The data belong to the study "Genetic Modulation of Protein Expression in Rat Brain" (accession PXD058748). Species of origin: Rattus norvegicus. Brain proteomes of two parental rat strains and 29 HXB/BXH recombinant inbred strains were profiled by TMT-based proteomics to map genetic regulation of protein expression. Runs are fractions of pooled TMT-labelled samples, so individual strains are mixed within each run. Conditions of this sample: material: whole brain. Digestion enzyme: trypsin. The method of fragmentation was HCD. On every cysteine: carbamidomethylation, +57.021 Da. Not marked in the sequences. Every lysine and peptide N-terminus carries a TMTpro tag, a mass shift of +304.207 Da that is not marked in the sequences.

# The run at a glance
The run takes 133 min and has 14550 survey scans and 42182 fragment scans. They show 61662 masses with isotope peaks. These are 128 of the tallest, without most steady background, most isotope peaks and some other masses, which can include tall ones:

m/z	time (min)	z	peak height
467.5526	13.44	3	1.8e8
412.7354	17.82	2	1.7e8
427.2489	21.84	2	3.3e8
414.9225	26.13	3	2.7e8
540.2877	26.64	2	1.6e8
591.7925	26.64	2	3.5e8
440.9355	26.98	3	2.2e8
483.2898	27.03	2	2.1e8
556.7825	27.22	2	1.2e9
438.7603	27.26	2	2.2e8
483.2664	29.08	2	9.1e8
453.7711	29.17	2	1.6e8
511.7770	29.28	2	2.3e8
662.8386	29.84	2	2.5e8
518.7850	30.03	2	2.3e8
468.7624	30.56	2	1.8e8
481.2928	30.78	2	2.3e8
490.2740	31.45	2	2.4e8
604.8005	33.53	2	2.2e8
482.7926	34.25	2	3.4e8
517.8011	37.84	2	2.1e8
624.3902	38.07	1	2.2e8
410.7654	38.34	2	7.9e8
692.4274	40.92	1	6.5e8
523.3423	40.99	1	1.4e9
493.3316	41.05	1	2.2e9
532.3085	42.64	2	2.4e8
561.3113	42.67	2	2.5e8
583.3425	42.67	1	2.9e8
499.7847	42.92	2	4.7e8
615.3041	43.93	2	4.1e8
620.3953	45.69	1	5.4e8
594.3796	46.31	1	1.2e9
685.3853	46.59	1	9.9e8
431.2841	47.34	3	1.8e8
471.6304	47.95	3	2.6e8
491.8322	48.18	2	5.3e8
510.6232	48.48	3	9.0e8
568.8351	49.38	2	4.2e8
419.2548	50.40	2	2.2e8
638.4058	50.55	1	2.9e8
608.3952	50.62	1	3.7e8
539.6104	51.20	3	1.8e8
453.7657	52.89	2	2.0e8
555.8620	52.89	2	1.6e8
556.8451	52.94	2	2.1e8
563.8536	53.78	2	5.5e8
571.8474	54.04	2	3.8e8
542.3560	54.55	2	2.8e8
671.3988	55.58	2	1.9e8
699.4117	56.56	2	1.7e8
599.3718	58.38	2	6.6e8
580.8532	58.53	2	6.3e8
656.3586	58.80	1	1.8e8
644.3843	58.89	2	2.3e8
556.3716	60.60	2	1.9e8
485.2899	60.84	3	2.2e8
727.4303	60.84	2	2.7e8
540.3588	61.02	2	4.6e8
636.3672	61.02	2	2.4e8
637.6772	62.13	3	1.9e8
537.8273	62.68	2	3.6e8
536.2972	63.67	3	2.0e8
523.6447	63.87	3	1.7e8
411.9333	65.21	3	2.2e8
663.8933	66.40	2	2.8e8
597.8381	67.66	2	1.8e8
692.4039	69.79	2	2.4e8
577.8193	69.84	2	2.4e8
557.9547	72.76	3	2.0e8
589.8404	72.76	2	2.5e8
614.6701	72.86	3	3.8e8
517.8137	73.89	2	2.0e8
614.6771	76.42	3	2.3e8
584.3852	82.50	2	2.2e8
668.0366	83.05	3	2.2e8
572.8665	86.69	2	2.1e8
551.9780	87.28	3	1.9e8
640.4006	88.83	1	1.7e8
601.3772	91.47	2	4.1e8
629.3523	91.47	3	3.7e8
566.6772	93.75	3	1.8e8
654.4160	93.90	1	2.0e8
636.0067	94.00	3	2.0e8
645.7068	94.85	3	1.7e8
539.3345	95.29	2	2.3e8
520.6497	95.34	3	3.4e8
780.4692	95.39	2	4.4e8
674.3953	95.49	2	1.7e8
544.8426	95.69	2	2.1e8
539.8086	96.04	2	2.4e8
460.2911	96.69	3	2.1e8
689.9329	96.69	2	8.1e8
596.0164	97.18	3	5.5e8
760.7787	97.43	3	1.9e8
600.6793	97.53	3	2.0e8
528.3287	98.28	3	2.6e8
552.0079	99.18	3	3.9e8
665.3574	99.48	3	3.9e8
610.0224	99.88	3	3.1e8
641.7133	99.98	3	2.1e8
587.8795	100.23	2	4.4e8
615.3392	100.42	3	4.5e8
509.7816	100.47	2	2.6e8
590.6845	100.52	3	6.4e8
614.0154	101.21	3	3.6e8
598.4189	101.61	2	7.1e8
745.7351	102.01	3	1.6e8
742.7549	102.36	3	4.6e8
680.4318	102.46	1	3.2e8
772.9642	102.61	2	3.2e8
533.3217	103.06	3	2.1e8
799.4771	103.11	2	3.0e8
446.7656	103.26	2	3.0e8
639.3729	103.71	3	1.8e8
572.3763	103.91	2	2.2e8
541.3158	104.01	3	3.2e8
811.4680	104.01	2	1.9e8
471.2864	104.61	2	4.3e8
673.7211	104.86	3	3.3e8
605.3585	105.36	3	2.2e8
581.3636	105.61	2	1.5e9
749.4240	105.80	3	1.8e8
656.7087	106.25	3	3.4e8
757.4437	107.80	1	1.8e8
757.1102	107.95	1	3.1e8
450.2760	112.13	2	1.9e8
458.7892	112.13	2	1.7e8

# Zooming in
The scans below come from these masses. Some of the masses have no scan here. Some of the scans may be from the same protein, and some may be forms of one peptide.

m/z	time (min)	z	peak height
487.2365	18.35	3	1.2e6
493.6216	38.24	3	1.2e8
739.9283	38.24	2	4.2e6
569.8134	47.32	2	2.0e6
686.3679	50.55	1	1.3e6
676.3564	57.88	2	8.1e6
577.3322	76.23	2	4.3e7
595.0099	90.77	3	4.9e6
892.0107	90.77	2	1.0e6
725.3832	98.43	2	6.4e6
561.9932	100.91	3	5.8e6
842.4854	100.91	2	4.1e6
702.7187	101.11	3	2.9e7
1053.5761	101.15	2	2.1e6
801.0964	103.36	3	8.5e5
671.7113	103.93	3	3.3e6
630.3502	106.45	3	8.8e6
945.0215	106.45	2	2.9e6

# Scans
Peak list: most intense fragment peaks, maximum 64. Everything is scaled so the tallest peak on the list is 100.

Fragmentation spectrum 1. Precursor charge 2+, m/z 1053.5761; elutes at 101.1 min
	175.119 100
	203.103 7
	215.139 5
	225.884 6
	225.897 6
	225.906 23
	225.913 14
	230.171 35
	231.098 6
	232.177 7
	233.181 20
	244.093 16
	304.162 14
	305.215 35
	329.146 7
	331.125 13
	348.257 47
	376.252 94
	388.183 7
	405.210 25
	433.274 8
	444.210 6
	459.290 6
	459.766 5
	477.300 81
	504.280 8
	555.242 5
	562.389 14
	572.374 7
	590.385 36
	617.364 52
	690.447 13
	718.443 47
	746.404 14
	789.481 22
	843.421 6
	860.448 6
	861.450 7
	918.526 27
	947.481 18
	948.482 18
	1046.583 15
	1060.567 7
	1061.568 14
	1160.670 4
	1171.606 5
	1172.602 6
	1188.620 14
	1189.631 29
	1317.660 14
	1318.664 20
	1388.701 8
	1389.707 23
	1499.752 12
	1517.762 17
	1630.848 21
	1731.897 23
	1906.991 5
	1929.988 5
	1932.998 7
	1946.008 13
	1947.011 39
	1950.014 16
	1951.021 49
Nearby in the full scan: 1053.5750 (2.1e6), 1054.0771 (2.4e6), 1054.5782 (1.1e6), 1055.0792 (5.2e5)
Peak annotations: y(1) = 175.119, y(2) = 304.162, y(3) = 405.210, y(4) = 504.280, y(5) = 617.364, y(6) = 746.404, y(7) = 860.448, y(8) = 947.481, y(9) = 1060.567, y(10) = 1188.620, y(11) = 1317.660, y(12) = 1388.701, b(1) = 376.252, b(2) = 477.300, b(3) = 590.385, b(4) = 718.443, b(5) = 789.481, b(6) = 918.526, b(7) = 1046.583, y(3)-NH3 = 388.183, y(7)-NH3 = 843.421, y(10)-NH3 = 1171.606, b(2)-H2O = 459.290, b(3)-H2O = 572.374, a(1) = 348.257, a(3) = 562.389, a(4) = 690.447, TE-CO internal = 203.103, TL internal = 215.139, TE internal = 231.098, NE internal = 244.093, QAE internal = 329.146, SNE internal = 331.125, LSNE internal = 444.210, cleaved tag = 305.215, y(8) isotope = 948.482, y(10)-NH3 isotope = 1172.602, y(11) isotope = 1318.664
Top hit: ATLQAEQLSNELVTER, 99%
Protein: Myosin-11 (Fragments) (Myh11, Q63862)

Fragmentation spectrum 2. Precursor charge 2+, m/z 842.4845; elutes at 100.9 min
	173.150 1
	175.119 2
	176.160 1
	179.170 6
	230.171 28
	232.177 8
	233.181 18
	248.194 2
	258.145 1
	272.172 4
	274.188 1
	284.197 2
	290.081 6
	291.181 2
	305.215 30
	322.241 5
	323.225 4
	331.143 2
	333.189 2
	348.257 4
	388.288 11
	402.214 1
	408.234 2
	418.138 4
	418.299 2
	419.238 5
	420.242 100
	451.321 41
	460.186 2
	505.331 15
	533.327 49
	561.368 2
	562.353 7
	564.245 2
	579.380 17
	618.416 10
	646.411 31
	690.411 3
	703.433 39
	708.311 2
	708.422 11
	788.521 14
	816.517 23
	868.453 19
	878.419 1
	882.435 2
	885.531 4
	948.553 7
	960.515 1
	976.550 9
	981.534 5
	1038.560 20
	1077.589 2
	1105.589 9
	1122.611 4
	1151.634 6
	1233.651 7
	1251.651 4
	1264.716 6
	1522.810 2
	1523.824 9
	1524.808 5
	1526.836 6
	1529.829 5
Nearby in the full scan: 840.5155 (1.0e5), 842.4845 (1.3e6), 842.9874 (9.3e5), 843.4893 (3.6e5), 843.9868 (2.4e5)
Peak annotations: y(1) = 451.321, y(2) = 579.380, y(3) = 708.422, y(4) = 868.453, y(5) = 981.534, y(6) = 1038.560, y(7) = 1151.634, b(1) = 420.242, b(2) = 533.327, b(3) = 646.411, b(4) = 703.433, b(5) = 816.517, b(6) = 976.550, b(7) = 1105.589, b(8) = 1233.651, y(2)-H2O = 561.368, y(2)-NH3 = 562.353, y(3)-H2O = 690.411, a(2) = 505.331, a(3) = 618.416, a(5) = 788.521, a(6) = 948.553, a(7) = 1077.589, LLG internal = 284.197, CE internal = 290.081, GLC internal = 331.143, CEQ internal = 418.138, GLCE internal = 460.186, cleaved tag = 305.215
Top hit: DLLGLCEQK, 99%
Protein: Exportin-1 (Xpo1, Q80U96)

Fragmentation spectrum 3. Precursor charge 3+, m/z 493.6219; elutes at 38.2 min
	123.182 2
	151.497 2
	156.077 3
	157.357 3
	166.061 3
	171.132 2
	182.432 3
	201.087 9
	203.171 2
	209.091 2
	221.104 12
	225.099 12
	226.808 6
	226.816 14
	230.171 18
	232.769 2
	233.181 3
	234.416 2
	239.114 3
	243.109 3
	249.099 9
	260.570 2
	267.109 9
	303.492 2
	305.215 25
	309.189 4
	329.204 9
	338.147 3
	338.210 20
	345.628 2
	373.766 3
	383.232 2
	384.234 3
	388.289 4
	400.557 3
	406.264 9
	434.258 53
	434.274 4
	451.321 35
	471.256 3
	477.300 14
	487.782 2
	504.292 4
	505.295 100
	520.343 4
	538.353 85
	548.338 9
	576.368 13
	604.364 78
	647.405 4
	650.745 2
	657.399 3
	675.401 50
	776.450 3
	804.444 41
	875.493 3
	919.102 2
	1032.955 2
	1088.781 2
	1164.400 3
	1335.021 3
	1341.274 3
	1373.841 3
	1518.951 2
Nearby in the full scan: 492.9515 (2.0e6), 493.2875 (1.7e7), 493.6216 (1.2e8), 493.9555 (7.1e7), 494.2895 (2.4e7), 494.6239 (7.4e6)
Peak annotations: y(1) = 451.321, y(2) = 538.353, y(3)++ = 338.210, y(5) = 875.493, y(6)++ = 487.782, b(1) = 434.258, b(2) = 505.295, b(3) = 604.364, b(4) = 675.401, b(5) = 804.444, b(6)++ = 471.256, y(2)-H2O = 520.343, y(3)-H2O = 657.399, y(3)-H2O++ = 329.204, a(1) = 406.264, a(2) = 477.300, a(3) = 576.368, a(4) = 647.405, a(5) = 776.450, AE internal = 201.087, HS internal = 225.099, EH-CO internal = 239.114, EH-H2O internal = 249.099, EH internal = 267.109, AEH internal = 338.147, cleaved tag = 305.215
Top hit: EAVAEHSK, 99%
Protein: Prolyl endopeptidase-like (Prepl, Q5HZA6)

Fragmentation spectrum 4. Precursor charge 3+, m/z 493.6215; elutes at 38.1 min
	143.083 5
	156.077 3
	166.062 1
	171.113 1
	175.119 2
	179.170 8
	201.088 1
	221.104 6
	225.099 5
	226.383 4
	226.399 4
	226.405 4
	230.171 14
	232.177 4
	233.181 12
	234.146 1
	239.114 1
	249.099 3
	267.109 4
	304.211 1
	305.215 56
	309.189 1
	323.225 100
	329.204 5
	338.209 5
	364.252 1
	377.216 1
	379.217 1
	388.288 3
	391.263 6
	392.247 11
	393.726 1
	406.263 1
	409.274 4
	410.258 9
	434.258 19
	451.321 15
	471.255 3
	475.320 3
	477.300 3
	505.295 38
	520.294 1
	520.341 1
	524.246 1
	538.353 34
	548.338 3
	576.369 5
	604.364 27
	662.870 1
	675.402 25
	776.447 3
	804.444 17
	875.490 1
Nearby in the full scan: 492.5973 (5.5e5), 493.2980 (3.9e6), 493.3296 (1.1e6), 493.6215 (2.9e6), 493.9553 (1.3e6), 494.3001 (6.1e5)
Same precursor as scan 3 and at about the same time. Shared peaks include that scan's b(3), b(4), b(5), b(6)++, y(1), y(2), y(3)++ and y(5).
Peak annotations: y(1) = 451.321, y(2) = 538.353, y(3)++ = 338.209, y(5) = 875.490, b(1) = 434.258, b(2) = 505.295, b(3) = 604.364, b(4) = 675.402, b(5) = 804.444, b(6)++ = 471.255, y(2)-H2O = 520.341, y(3)-H2O++ = 329.204, y(4)-H2O++ = 393.726, a(1) = 406.263, a(2) = 477.300, a(3) = 576.369, a(5) = 776.447, AV internal = 171.113, AE internal = 201.088, HS internal = 225.099, EH-CO internal = 239.114, EH-H2O internal = 249.099, EH internal = 267.109, cleaved tag = 305.215
Top hit: EAVAEHSK, 99%
Protein: Prolyl endopeptidase-like (Prepl, Q5HZA6)

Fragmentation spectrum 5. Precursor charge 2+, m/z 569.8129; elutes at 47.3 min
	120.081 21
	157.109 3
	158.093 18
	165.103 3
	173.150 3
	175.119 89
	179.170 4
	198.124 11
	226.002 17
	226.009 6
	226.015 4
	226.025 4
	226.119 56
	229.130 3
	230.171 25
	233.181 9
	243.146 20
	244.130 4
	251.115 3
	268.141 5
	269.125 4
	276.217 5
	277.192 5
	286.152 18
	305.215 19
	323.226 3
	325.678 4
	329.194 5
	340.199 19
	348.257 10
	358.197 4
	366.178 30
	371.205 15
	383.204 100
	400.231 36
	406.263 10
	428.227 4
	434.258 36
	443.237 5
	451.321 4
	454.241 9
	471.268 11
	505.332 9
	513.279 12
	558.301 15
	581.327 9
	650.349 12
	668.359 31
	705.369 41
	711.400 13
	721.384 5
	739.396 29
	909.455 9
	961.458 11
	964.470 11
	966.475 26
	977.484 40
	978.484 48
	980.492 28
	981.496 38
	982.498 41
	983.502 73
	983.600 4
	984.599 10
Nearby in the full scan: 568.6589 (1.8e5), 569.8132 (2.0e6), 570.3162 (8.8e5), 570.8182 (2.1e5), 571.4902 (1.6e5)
Peak annotations: y(1) = 175.119, y(3) = 400.231, y(4) = 471.268, y(5) = 558.301, y(6) = 705.369, b(1) = 434.258, b(2) = 581.327, b(3) = 668.359, b(4) = 739.396, y(1)-H2O = 157.109, y(1)-NH3 = 158.093, y(2)-NH3 = 286.152, y(3)-NH3 = 383.204, y(4)-NH3 = 454.241, b(3)-H2O = 650.349, b(4)-H2O = 721.384, a(1) = 406.263, a(4) = 711.400, PQ-CO internal = 198.124, PQ internal = 226.119, Imm-F = 120.081, cleaved tag = 305.215
Top hit: EFSAPQR, 85%
Protein: Protocadherin gamma-C5 (Pcdhgc5, C6JUM5)

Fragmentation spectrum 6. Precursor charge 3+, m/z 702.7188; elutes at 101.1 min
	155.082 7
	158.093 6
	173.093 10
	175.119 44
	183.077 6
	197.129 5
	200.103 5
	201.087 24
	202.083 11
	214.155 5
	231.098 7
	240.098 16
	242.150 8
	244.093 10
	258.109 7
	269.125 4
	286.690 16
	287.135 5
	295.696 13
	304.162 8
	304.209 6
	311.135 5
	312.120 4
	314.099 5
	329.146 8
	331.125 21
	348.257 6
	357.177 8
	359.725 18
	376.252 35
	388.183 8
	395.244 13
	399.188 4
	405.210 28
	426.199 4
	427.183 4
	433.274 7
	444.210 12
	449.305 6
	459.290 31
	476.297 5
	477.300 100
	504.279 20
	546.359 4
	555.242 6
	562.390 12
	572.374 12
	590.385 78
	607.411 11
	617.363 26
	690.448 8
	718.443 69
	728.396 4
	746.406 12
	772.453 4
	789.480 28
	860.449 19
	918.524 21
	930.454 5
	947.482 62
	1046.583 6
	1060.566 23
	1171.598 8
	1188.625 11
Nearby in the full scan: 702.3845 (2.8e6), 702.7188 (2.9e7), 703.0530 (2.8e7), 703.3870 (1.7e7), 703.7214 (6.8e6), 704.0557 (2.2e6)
Same neutral mass as scan 1, at another charge and at about the same time. Recurring here: scan 1's y(3), y(4), y(5), y(6), y(7), y(8), y(9) and y(10).
Peak annotations: y(1) = 175.119, y(2) = 304.162, y(3) = 405.210, y(4) = 504.279, y(5) = 617.363, y(6) = 746.406, y(7) = 860.449, y(8) = 947.482, y(9) = 1060.566, y(10) = 1188.625, b(1) = 376.252, b(2) = 477.300, b(3) = 590.385, b(4) = 718.443, b(5) = 789.480, b(6) = 918.524, b(7) = 1046.583, y(1)-NH3 = 158.093, y(2)-NH3 = 287.135, y(3)-NH3 = 388.183, y(6)-H2O = 728.396, y(8)-NH3 = 930.454, y(10)-NH3 = 1171.598, b(2)-H2O = 459.290, b(3)-H2O = 572.374, b(5)-NH3 = 772.453, a(1) = 348.257, a(2) = 449.305, a(3) = 562.390, a(4) = 690.448, AE-CO internal = 173.093, AE-H2O internal = 183.077, QA internal = 200.103, AE internal = 201.087, SN internal = 202.083, LQ-CO internal = 214.155, TE internal = 231.098, EQ-H2O internal = 240.098, LQ internal = 242.150, NE internal = 244.093, EQ internal = 258.109, QAE-H2O internal = 311.135, QAE internal = 329.146, SNE internal = 331.125, NEL internal = 357.177, LSNE internal = 444.210
Top hit: ATLQAEQLSNELVTER, 99%
Protein: Myosin-11 (Fragments) (Myh11, Q63862)

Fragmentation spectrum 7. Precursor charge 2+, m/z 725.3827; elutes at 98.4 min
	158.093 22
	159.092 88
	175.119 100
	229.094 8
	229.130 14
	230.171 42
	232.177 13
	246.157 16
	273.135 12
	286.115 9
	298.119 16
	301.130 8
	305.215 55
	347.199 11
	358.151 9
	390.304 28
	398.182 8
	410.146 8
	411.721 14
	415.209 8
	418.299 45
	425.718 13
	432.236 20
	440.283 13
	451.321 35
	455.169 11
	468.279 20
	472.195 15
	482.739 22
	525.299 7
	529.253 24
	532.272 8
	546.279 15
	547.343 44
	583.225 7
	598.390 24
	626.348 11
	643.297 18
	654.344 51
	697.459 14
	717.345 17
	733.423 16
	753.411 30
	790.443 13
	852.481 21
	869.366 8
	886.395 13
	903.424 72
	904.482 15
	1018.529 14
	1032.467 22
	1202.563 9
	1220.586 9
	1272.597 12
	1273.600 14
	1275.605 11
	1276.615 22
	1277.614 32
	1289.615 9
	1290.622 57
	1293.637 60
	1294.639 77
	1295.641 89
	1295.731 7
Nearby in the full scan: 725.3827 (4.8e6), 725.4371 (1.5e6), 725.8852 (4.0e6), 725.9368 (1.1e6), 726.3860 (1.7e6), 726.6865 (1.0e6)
Peak annotations: y(1) = 175.119, y(2) = 246.157, y(3) = 432.236, y(4) = 546.279, y(6) = 717.345, y(7) = 903.424, y(8) = 1032.467, b(1) = 418.299, b(2) = 547.343, b(3) = 733.423, b(4) = 790.443, b(5) = 904.482, b(6) = 1018.529, y(1)-NH3 = 158.093, y(2)-NH3 = 229.130, y(3)-NH3 = 415.209, y(4)-NH3 = 529.253, y(5)-NH3 = 643.297, y(7)-NH3 = 886.395, a(1) = 390.304, NN internal = 229.094, NW-CO internal = 273.135, GNN internal = 286.115, NW internal = 301.130, WGN internal = 358.151, WGNN internal = 472.195, Imm-W = 159.092, cleaved tag = 305.215
Top hit: IEWGNNWAR, 99%
Protein: Nipsnap homolog 1 (Nipsnap1, A0A8I6ALY8)

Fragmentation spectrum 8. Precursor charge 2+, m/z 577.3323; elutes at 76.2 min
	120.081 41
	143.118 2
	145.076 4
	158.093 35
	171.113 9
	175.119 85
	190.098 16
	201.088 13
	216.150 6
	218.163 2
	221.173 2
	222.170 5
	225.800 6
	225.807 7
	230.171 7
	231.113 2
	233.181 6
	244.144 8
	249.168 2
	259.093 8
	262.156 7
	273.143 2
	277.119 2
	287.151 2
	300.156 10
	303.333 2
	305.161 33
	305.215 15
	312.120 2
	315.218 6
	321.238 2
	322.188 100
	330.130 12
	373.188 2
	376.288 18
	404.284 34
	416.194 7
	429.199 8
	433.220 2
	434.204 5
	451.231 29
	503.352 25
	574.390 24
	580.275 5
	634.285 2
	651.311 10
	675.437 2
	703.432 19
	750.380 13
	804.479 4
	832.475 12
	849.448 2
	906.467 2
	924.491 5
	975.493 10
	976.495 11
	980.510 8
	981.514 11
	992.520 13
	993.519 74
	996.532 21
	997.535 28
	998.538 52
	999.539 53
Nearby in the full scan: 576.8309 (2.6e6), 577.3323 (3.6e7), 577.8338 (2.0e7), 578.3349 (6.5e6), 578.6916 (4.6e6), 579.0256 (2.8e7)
Peak annotations: y(1) = 175.119, y(2) = 322.188, y(3) = 451.231, y(4) = 580.275, y(5) = 651.311, y(6) = 750.380, b(1) = 404.284, b(2) = 503.352, b(3) = 574.390, b(4) = 703.432, b(5) = 832.475, y(1)-NH3 = 158.093, y(2)-NH3 = 305.161, y(3)-H2O = 433.220, y(3)-NH3 = 434.204, y(5)-NH3 = 634.285, a(1) = 376.288, a(4) = 675.437, a(5) = 804.479, VA-CO internal = 143.118, VA internal = 171.113, AE internal = 201.088, EE internal = 259.093, EF internal = 277.119, VAE internal = 300.156, AEE-H2O internal = 312.120, AEE internal = 330.130, VAEE internal = 429.199, Imm-F = 120.081, cleaved tag = 305.215
Top hit: VVAEEFR, 99%
Protein: Apolipoprotein A-I (Apoa1, P04639)

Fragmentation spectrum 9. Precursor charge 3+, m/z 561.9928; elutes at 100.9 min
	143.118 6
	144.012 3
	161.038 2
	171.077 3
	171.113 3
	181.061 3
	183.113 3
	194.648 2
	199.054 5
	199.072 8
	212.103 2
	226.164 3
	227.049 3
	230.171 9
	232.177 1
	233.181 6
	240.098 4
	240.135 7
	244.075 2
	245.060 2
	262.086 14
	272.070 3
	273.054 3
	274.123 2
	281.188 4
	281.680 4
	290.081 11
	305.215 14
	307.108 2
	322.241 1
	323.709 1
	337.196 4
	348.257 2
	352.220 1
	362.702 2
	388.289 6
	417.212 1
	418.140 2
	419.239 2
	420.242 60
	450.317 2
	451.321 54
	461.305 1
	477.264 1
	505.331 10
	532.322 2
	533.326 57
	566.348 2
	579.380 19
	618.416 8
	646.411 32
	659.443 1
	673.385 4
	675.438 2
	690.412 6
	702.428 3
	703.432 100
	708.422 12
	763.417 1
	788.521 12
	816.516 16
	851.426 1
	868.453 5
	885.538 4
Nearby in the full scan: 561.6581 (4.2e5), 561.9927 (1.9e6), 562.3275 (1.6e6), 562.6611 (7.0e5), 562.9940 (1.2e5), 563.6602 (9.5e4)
The same neutral mass as scan 2, at another charge and at about the same time. Recurring here: scan 2's b(2), b(3), b(4), b(5), y(1), y(2), y(3) and y(4).
Peak annotations: y(1) = 451.321, y(1)++ = 226.164, y(2) = 579.380, y(3) = 708.422, y(4) = 868.453, b(1) = 420.242, b(2) = 533.326, b(3) = 646.411, b(4) = 703.432, b(5) = 816.516, y(2)-NH3++ = 281.680, y(3)-H2O = 690.412, y(4)-NH3 = 851.426, a(2) = 505.331, a(3) = 618.416, a(4) = 675.438, a(5) = 788.521, LG-CO internal = 143.118, LG internal = 171.113, CE-CO internal = 262.086, CE-H2O internal = 272.070, LC internal = 274.123, CE internal = 290.081, CEQ internal = 418.140, cleaved tag = 305.215
Top hit: DLLGLCEQK, 99%
Protein: Exportin-1 (Xpo1, Q80U96)

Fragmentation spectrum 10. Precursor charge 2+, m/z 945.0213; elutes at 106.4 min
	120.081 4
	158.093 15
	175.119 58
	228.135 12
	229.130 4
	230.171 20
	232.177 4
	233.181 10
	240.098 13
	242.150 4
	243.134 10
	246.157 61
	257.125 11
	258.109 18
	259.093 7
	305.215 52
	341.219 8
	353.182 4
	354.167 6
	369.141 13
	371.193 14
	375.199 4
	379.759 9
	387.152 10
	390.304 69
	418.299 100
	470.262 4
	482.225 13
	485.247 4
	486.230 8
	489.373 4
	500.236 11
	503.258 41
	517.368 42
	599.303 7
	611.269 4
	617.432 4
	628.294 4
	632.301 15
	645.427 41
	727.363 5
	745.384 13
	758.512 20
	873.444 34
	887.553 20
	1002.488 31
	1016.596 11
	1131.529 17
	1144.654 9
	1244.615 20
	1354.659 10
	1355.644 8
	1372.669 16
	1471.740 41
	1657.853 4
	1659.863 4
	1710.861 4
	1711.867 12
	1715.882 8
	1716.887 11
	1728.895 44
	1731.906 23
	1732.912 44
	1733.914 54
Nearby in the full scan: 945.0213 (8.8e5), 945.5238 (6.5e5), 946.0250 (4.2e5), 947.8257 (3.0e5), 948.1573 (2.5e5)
Peak annotations: y(1) = 175.119, y(2) = 246.157, y(3) = 375.199, y(4) = 503.258, y(5) = 632.301, y(6) = 745.384, y(7) = 873.444, y(8) = 1002.488, y(9) = 1131.529, y(10) = 1244.615, y(11) = 1372.669, y(12) = 1471.740, b(1) = 418.299, b(2) = 517.368, b(3) = 645.427, b(4) = 758.512, b(5) = 887.553, b(6) = 1016.596, b(7) = 1144.654, y(1)-NH3 = 158.093, y(2)-NH3 = 229.130, y(4)-H2O = 485.247, y(4)-NH3 = 486.230, y(11)-H2O = 1354.659, y(11)-NH3 = 1355.644, a(1) = 390.304, a(2) = 489.373, a(3) = 617.432, VQ internal = 228.135, EQ-H2O internal = 240.098, QL internal = 242.150, LE internal = 243.134, EQ internal = 258.109, EE internal = 259.093, VQL internal = 341.219, QLE-H2O internal = 353.182, EEQ-H2O internal = 369.141, QLE internal = 371.193, EEQ internal = 387.152, VQLE internal = 470.262, QLEE internal = 500.236, cleaved tag = 305.215
Top hit: IVQLEEQIEQEAR, 99%
Protein: Myosin-11 (Fragments) (Myh11, Q63862)

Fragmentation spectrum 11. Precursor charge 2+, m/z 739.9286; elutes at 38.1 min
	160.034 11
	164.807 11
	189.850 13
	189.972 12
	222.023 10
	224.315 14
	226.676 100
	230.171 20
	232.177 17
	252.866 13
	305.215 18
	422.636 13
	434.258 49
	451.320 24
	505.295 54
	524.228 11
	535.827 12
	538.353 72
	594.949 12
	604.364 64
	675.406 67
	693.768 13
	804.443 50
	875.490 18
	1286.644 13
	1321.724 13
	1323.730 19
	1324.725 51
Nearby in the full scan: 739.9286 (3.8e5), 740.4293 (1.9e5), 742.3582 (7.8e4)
The same neutral mass as scan 4, in a different charge state and at about the same time. Recurring here: scan 4's b(1), b(2), b(3), b(4), b(5), y(1), y(2) and y(5).
Peak annotations: y(1) = 451.320, y(2) = 538.353, y(5) = 875.490, b(1) = 434.258, b(2) = 505.295, b(3) = 604.364, b(4) = 675.406, b(5) = 804.443, cleaved tag = 305.215
Top hit: EAVAEHSK, 99%
Protein: Prolyl endopeptidase-like (Prepl, Q5HZA6)

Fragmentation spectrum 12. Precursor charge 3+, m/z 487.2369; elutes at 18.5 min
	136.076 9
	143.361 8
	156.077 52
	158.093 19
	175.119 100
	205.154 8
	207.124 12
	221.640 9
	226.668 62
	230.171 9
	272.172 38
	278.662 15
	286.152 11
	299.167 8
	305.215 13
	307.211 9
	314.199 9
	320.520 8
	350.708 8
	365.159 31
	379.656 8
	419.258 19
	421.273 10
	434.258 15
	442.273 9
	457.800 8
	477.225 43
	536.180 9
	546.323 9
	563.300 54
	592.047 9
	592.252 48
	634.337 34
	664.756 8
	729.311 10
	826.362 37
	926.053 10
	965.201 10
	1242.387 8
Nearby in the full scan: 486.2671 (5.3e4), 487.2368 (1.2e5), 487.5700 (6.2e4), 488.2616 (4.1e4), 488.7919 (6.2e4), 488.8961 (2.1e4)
Peak annotations: y(1) = 175.119, y(4) = 477.225, y(5) = 592.252, y(6) = 729.311, y(6)++ = 365.159, y(7) = 826.362, b(1) = 434.258, b(2) = 563.300, b(3) = 634.337, y(1)-NH3 = 158.093, cleaved tag = 305.215
Top hit: EEAPHDCAAR, 99%
Protein: Decapping mRNA 2 (Dcp2, A0A096MK19)

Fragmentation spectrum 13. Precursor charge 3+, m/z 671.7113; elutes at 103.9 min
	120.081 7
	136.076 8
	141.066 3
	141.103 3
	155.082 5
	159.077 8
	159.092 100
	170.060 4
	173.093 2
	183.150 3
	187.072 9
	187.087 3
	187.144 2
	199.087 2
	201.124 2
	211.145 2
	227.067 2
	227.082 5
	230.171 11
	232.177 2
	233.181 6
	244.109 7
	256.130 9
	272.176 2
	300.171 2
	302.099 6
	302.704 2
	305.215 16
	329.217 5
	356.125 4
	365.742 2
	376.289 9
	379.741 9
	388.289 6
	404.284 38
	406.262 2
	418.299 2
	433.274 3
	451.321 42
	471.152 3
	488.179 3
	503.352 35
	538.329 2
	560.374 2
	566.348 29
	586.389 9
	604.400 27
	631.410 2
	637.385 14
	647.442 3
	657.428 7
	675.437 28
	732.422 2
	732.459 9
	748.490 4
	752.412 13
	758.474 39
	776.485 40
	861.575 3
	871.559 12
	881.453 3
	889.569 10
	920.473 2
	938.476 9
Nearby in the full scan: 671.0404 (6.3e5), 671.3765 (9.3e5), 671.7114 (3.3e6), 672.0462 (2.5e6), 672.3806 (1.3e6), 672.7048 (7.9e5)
Peak annotations: y(1) = 451.321, y(2) = 566.348, y(3) = 637.385, y(4) = 752.412, y(5) = 881.453, y(6) = 938.476, b(1) = 404.284, b(2) = 503.352, b(3) = 604.400, b(4) = 675.437, b(5) = 776.485, b(6) = 889.569, y(6)-H2O = 920.473, b(3)-H2O = 586.389, b(4)-H2O = 657.428, b(5)-H2O = 758.474, b(6)-H2O = 871.559, a(1) = 376.289, a(4) = 647.442, a(5) = 748.490, a(6) = 861.575, TA-H2O internal = 155.082, GE-CO internal = 159.077, TA internal = 173.093, GE internal = 187.072, VT internal = 201.124, WG internal = 244.109, LW-CO internal = 272.176, LW internal = 300.171, GED internal = 302.099, WGED internal = 488.179, Imm-W = 159.092, cleaved tag = 305.215
Top hit: VVTATLWGEDADK, 99%
Protein: Replication protein A subunit (Rpa1, Q7TP21)

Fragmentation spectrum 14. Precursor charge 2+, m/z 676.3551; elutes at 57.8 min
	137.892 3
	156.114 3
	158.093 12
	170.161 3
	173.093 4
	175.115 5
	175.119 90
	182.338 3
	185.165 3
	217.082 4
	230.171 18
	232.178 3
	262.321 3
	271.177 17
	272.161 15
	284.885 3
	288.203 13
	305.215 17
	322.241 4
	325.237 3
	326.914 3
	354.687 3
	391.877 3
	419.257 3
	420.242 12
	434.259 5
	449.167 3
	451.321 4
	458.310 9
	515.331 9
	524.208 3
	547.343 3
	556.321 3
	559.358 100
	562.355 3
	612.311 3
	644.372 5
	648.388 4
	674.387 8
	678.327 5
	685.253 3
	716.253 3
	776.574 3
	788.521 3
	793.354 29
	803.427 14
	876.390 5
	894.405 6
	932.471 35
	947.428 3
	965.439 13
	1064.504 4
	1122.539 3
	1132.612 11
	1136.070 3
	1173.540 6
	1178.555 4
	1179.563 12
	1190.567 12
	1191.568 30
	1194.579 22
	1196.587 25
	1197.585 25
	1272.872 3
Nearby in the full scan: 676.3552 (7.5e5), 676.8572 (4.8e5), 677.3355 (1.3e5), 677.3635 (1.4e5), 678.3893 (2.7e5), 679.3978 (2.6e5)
Peak annotations: y(1) = 175.119, y(2) = 288.203, y(4) = 458.310, y(5) = 559.358, y(6) = 674.387, y(7) = 803.427, y(8) = 932.471, b(1) = 420.242, b(3) = 678.327, b(4) = 793.354, b(5) = 894.405, b(6) = 965.439, b(7) = 1064.504, y(1)-NH3 = 158.093, y(2)-NH3 = 271.177, b(5)-H2O = 876.390, b(6)-H2O = 947.428, TA internal = 173.093, DT internal = 217.082, TAV internal = 272.161, cleaved tag = 305.215
Top hit: DEEDTAVLR, 99%
Protein: Solute carrier family 39 member 10 (Slc39a10, D4A517)

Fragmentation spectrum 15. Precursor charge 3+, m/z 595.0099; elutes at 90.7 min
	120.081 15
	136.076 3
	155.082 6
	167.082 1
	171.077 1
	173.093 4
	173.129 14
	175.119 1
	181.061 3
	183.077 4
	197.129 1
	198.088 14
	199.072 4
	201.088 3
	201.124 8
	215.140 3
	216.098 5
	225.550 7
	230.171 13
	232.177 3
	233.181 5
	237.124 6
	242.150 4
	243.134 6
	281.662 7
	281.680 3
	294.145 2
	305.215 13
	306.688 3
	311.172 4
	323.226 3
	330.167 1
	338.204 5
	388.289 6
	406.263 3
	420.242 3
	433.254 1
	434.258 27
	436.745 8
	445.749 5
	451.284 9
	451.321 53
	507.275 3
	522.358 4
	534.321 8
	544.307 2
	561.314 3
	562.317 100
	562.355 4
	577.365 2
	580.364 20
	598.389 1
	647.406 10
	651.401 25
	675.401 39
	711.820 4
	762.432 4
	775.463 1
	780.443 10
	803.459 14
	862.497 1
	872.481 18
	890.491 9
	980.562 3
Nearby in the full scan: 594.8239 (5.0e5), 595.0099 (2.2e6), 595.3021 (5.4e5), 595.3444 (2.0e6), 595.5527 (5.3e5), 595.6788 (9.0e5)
Peak annotations: y(1) = 451.321, y(2) = 580.364, y(3) = 651.401, y(4) = 780.443, y(6) = 980.562, b(1) = 434.258, b(2) = 562.317, b(3) = 675.401, b(4) = 803.459, b(5) = 890.491, y(2)-H2O = 562.355, y(2)-H2O++ = 281.680, y(4)-H2O = 762.432, b(2)-H2O = 544.307, b(5)-H2O = 872.481, a(1) = 406.263, a(2) = 534.321, a(3) = 647.406, a(4) = 775.463, a(5) = 862.497, EA-CO internal = 173.093, SL-CO internal = 173.129, EA-H2O internal = 183.077, QS-H2O internal = 198.088, EA internal = 201.088, SL internal = 201.124, LE-CO internal = 215.140, QS internal = 216.098, QI internal = 242.150, LE internal = 243.134, SLE internal = 330.167, cleaved tag = 305.215
Top hit: EQIQSLEAEK, 99%
Protein: Serine--tRNA ligase, mitochondrial (Sars2, D3ZM09)

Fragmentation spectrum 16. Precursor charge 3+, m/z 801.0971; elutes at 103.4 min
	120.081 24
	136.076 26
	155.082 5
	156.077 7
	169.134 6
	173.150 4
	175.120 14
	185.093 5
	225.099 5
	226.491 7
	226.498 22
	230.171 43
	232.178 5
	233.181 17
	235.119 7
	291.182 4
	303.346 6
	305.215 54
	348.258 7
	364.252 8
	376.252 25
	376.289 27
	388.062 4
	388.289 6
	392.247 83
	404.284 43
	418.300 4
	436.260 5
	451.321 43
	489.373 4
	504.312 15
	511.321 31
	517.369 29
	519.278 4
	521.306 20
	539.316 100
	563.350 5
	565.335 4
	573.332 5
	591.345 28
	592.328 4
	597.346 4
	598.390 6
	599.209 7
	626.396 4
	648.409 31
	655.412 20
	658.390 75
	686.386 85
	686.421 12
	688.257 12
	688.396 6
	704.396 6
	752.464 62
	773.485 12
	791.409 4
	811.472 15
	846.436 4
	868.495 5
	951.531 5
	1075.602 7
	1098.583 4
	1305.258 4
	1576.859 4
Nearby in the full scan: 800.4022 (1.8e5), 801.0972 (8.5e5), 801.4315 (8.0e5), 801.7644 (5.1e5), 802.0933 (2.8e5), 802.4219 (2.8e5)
Peak annotations: y(1) = 451.321, y(2) = 598.390, y(3) = 655.412, y(4) = 752.464, b(1) = 404.284, b(2) = 517.369, b(3) = 648.409, b(4) = 811.472, b(5) = 868.495, b(7) = 1098.583, y(2)-NH3++ = 291.182, b(6)-H2O = 951.531, a(1) = 376.289, a(2) = 489.373, Imm-F = 120.081, Imm-Y = 136.076, cleaved tag = 305.215
Top hit: VLMYGTELDADHPGFK, 99%
Protein: Tryptophan 5-hydroxylase 2 (Tph2, Q8CGU9)

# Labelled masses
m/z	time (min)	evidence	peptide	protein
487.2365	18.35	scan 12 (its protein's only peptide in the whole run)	EEAPHDCAAR	Dcp2 (rests on one peptide)
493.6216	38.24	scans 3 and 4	EAVAEHSK	Prepl
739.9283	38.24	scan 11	EAVAEHSK	Prepl
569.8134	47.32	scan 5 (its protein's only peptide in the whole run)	EFSAPQR	Pcdhgc5 (rests on one peptide)
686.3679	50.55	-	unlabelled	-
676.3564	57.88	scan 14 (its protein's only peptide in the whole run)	DEEDTAVLR	Slc39a10 (rests on one peptide)
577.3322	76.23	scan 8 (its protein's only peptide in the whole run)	VVAEEFR	Apoa1 (rests on one peptide)
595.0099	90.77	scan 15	EQIQSLEAEK	Sars2
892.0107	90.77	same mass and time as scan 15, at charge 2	EQIQSLEAEK	Sars2
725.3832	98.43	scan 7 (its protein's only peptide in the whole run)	IEWGNNWAR	Nipsnap1 (rests on one peptide)
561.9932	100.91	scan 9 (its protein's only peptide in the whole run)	DLLGLCEQK	Xpo1 (rests on one peptide)
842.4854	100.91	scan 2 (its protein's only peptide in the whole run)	DLLGLCEQK	Xpo1 (rests on one peptide)
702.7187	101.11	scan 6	ATLQAEQLSNELVTER	Myh11
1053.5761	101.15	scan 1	ATLQAEQLSNELVTER	Myh11
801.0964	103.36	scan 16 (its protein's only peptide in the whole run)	VLMYGTELDADHPGFK	Tph2 (rests on one peptide)
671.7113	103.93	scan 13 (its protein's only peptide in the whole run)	VVTATLWGEDADK	Rpa1 (rests on one peptide)
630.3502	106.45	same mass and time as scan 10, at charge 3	IVQLEEQIEQEAR	Myh11
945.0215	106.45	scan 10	IVQLEEQIEQEAR	Myh11

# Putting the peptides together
- Scans 1, 6 and 10: 2 peptides of Myosin-11 (Fragments) (Myh11, Q63862). These scans cover residues 1117-1132 and 1178-1190 of its 1327 residues.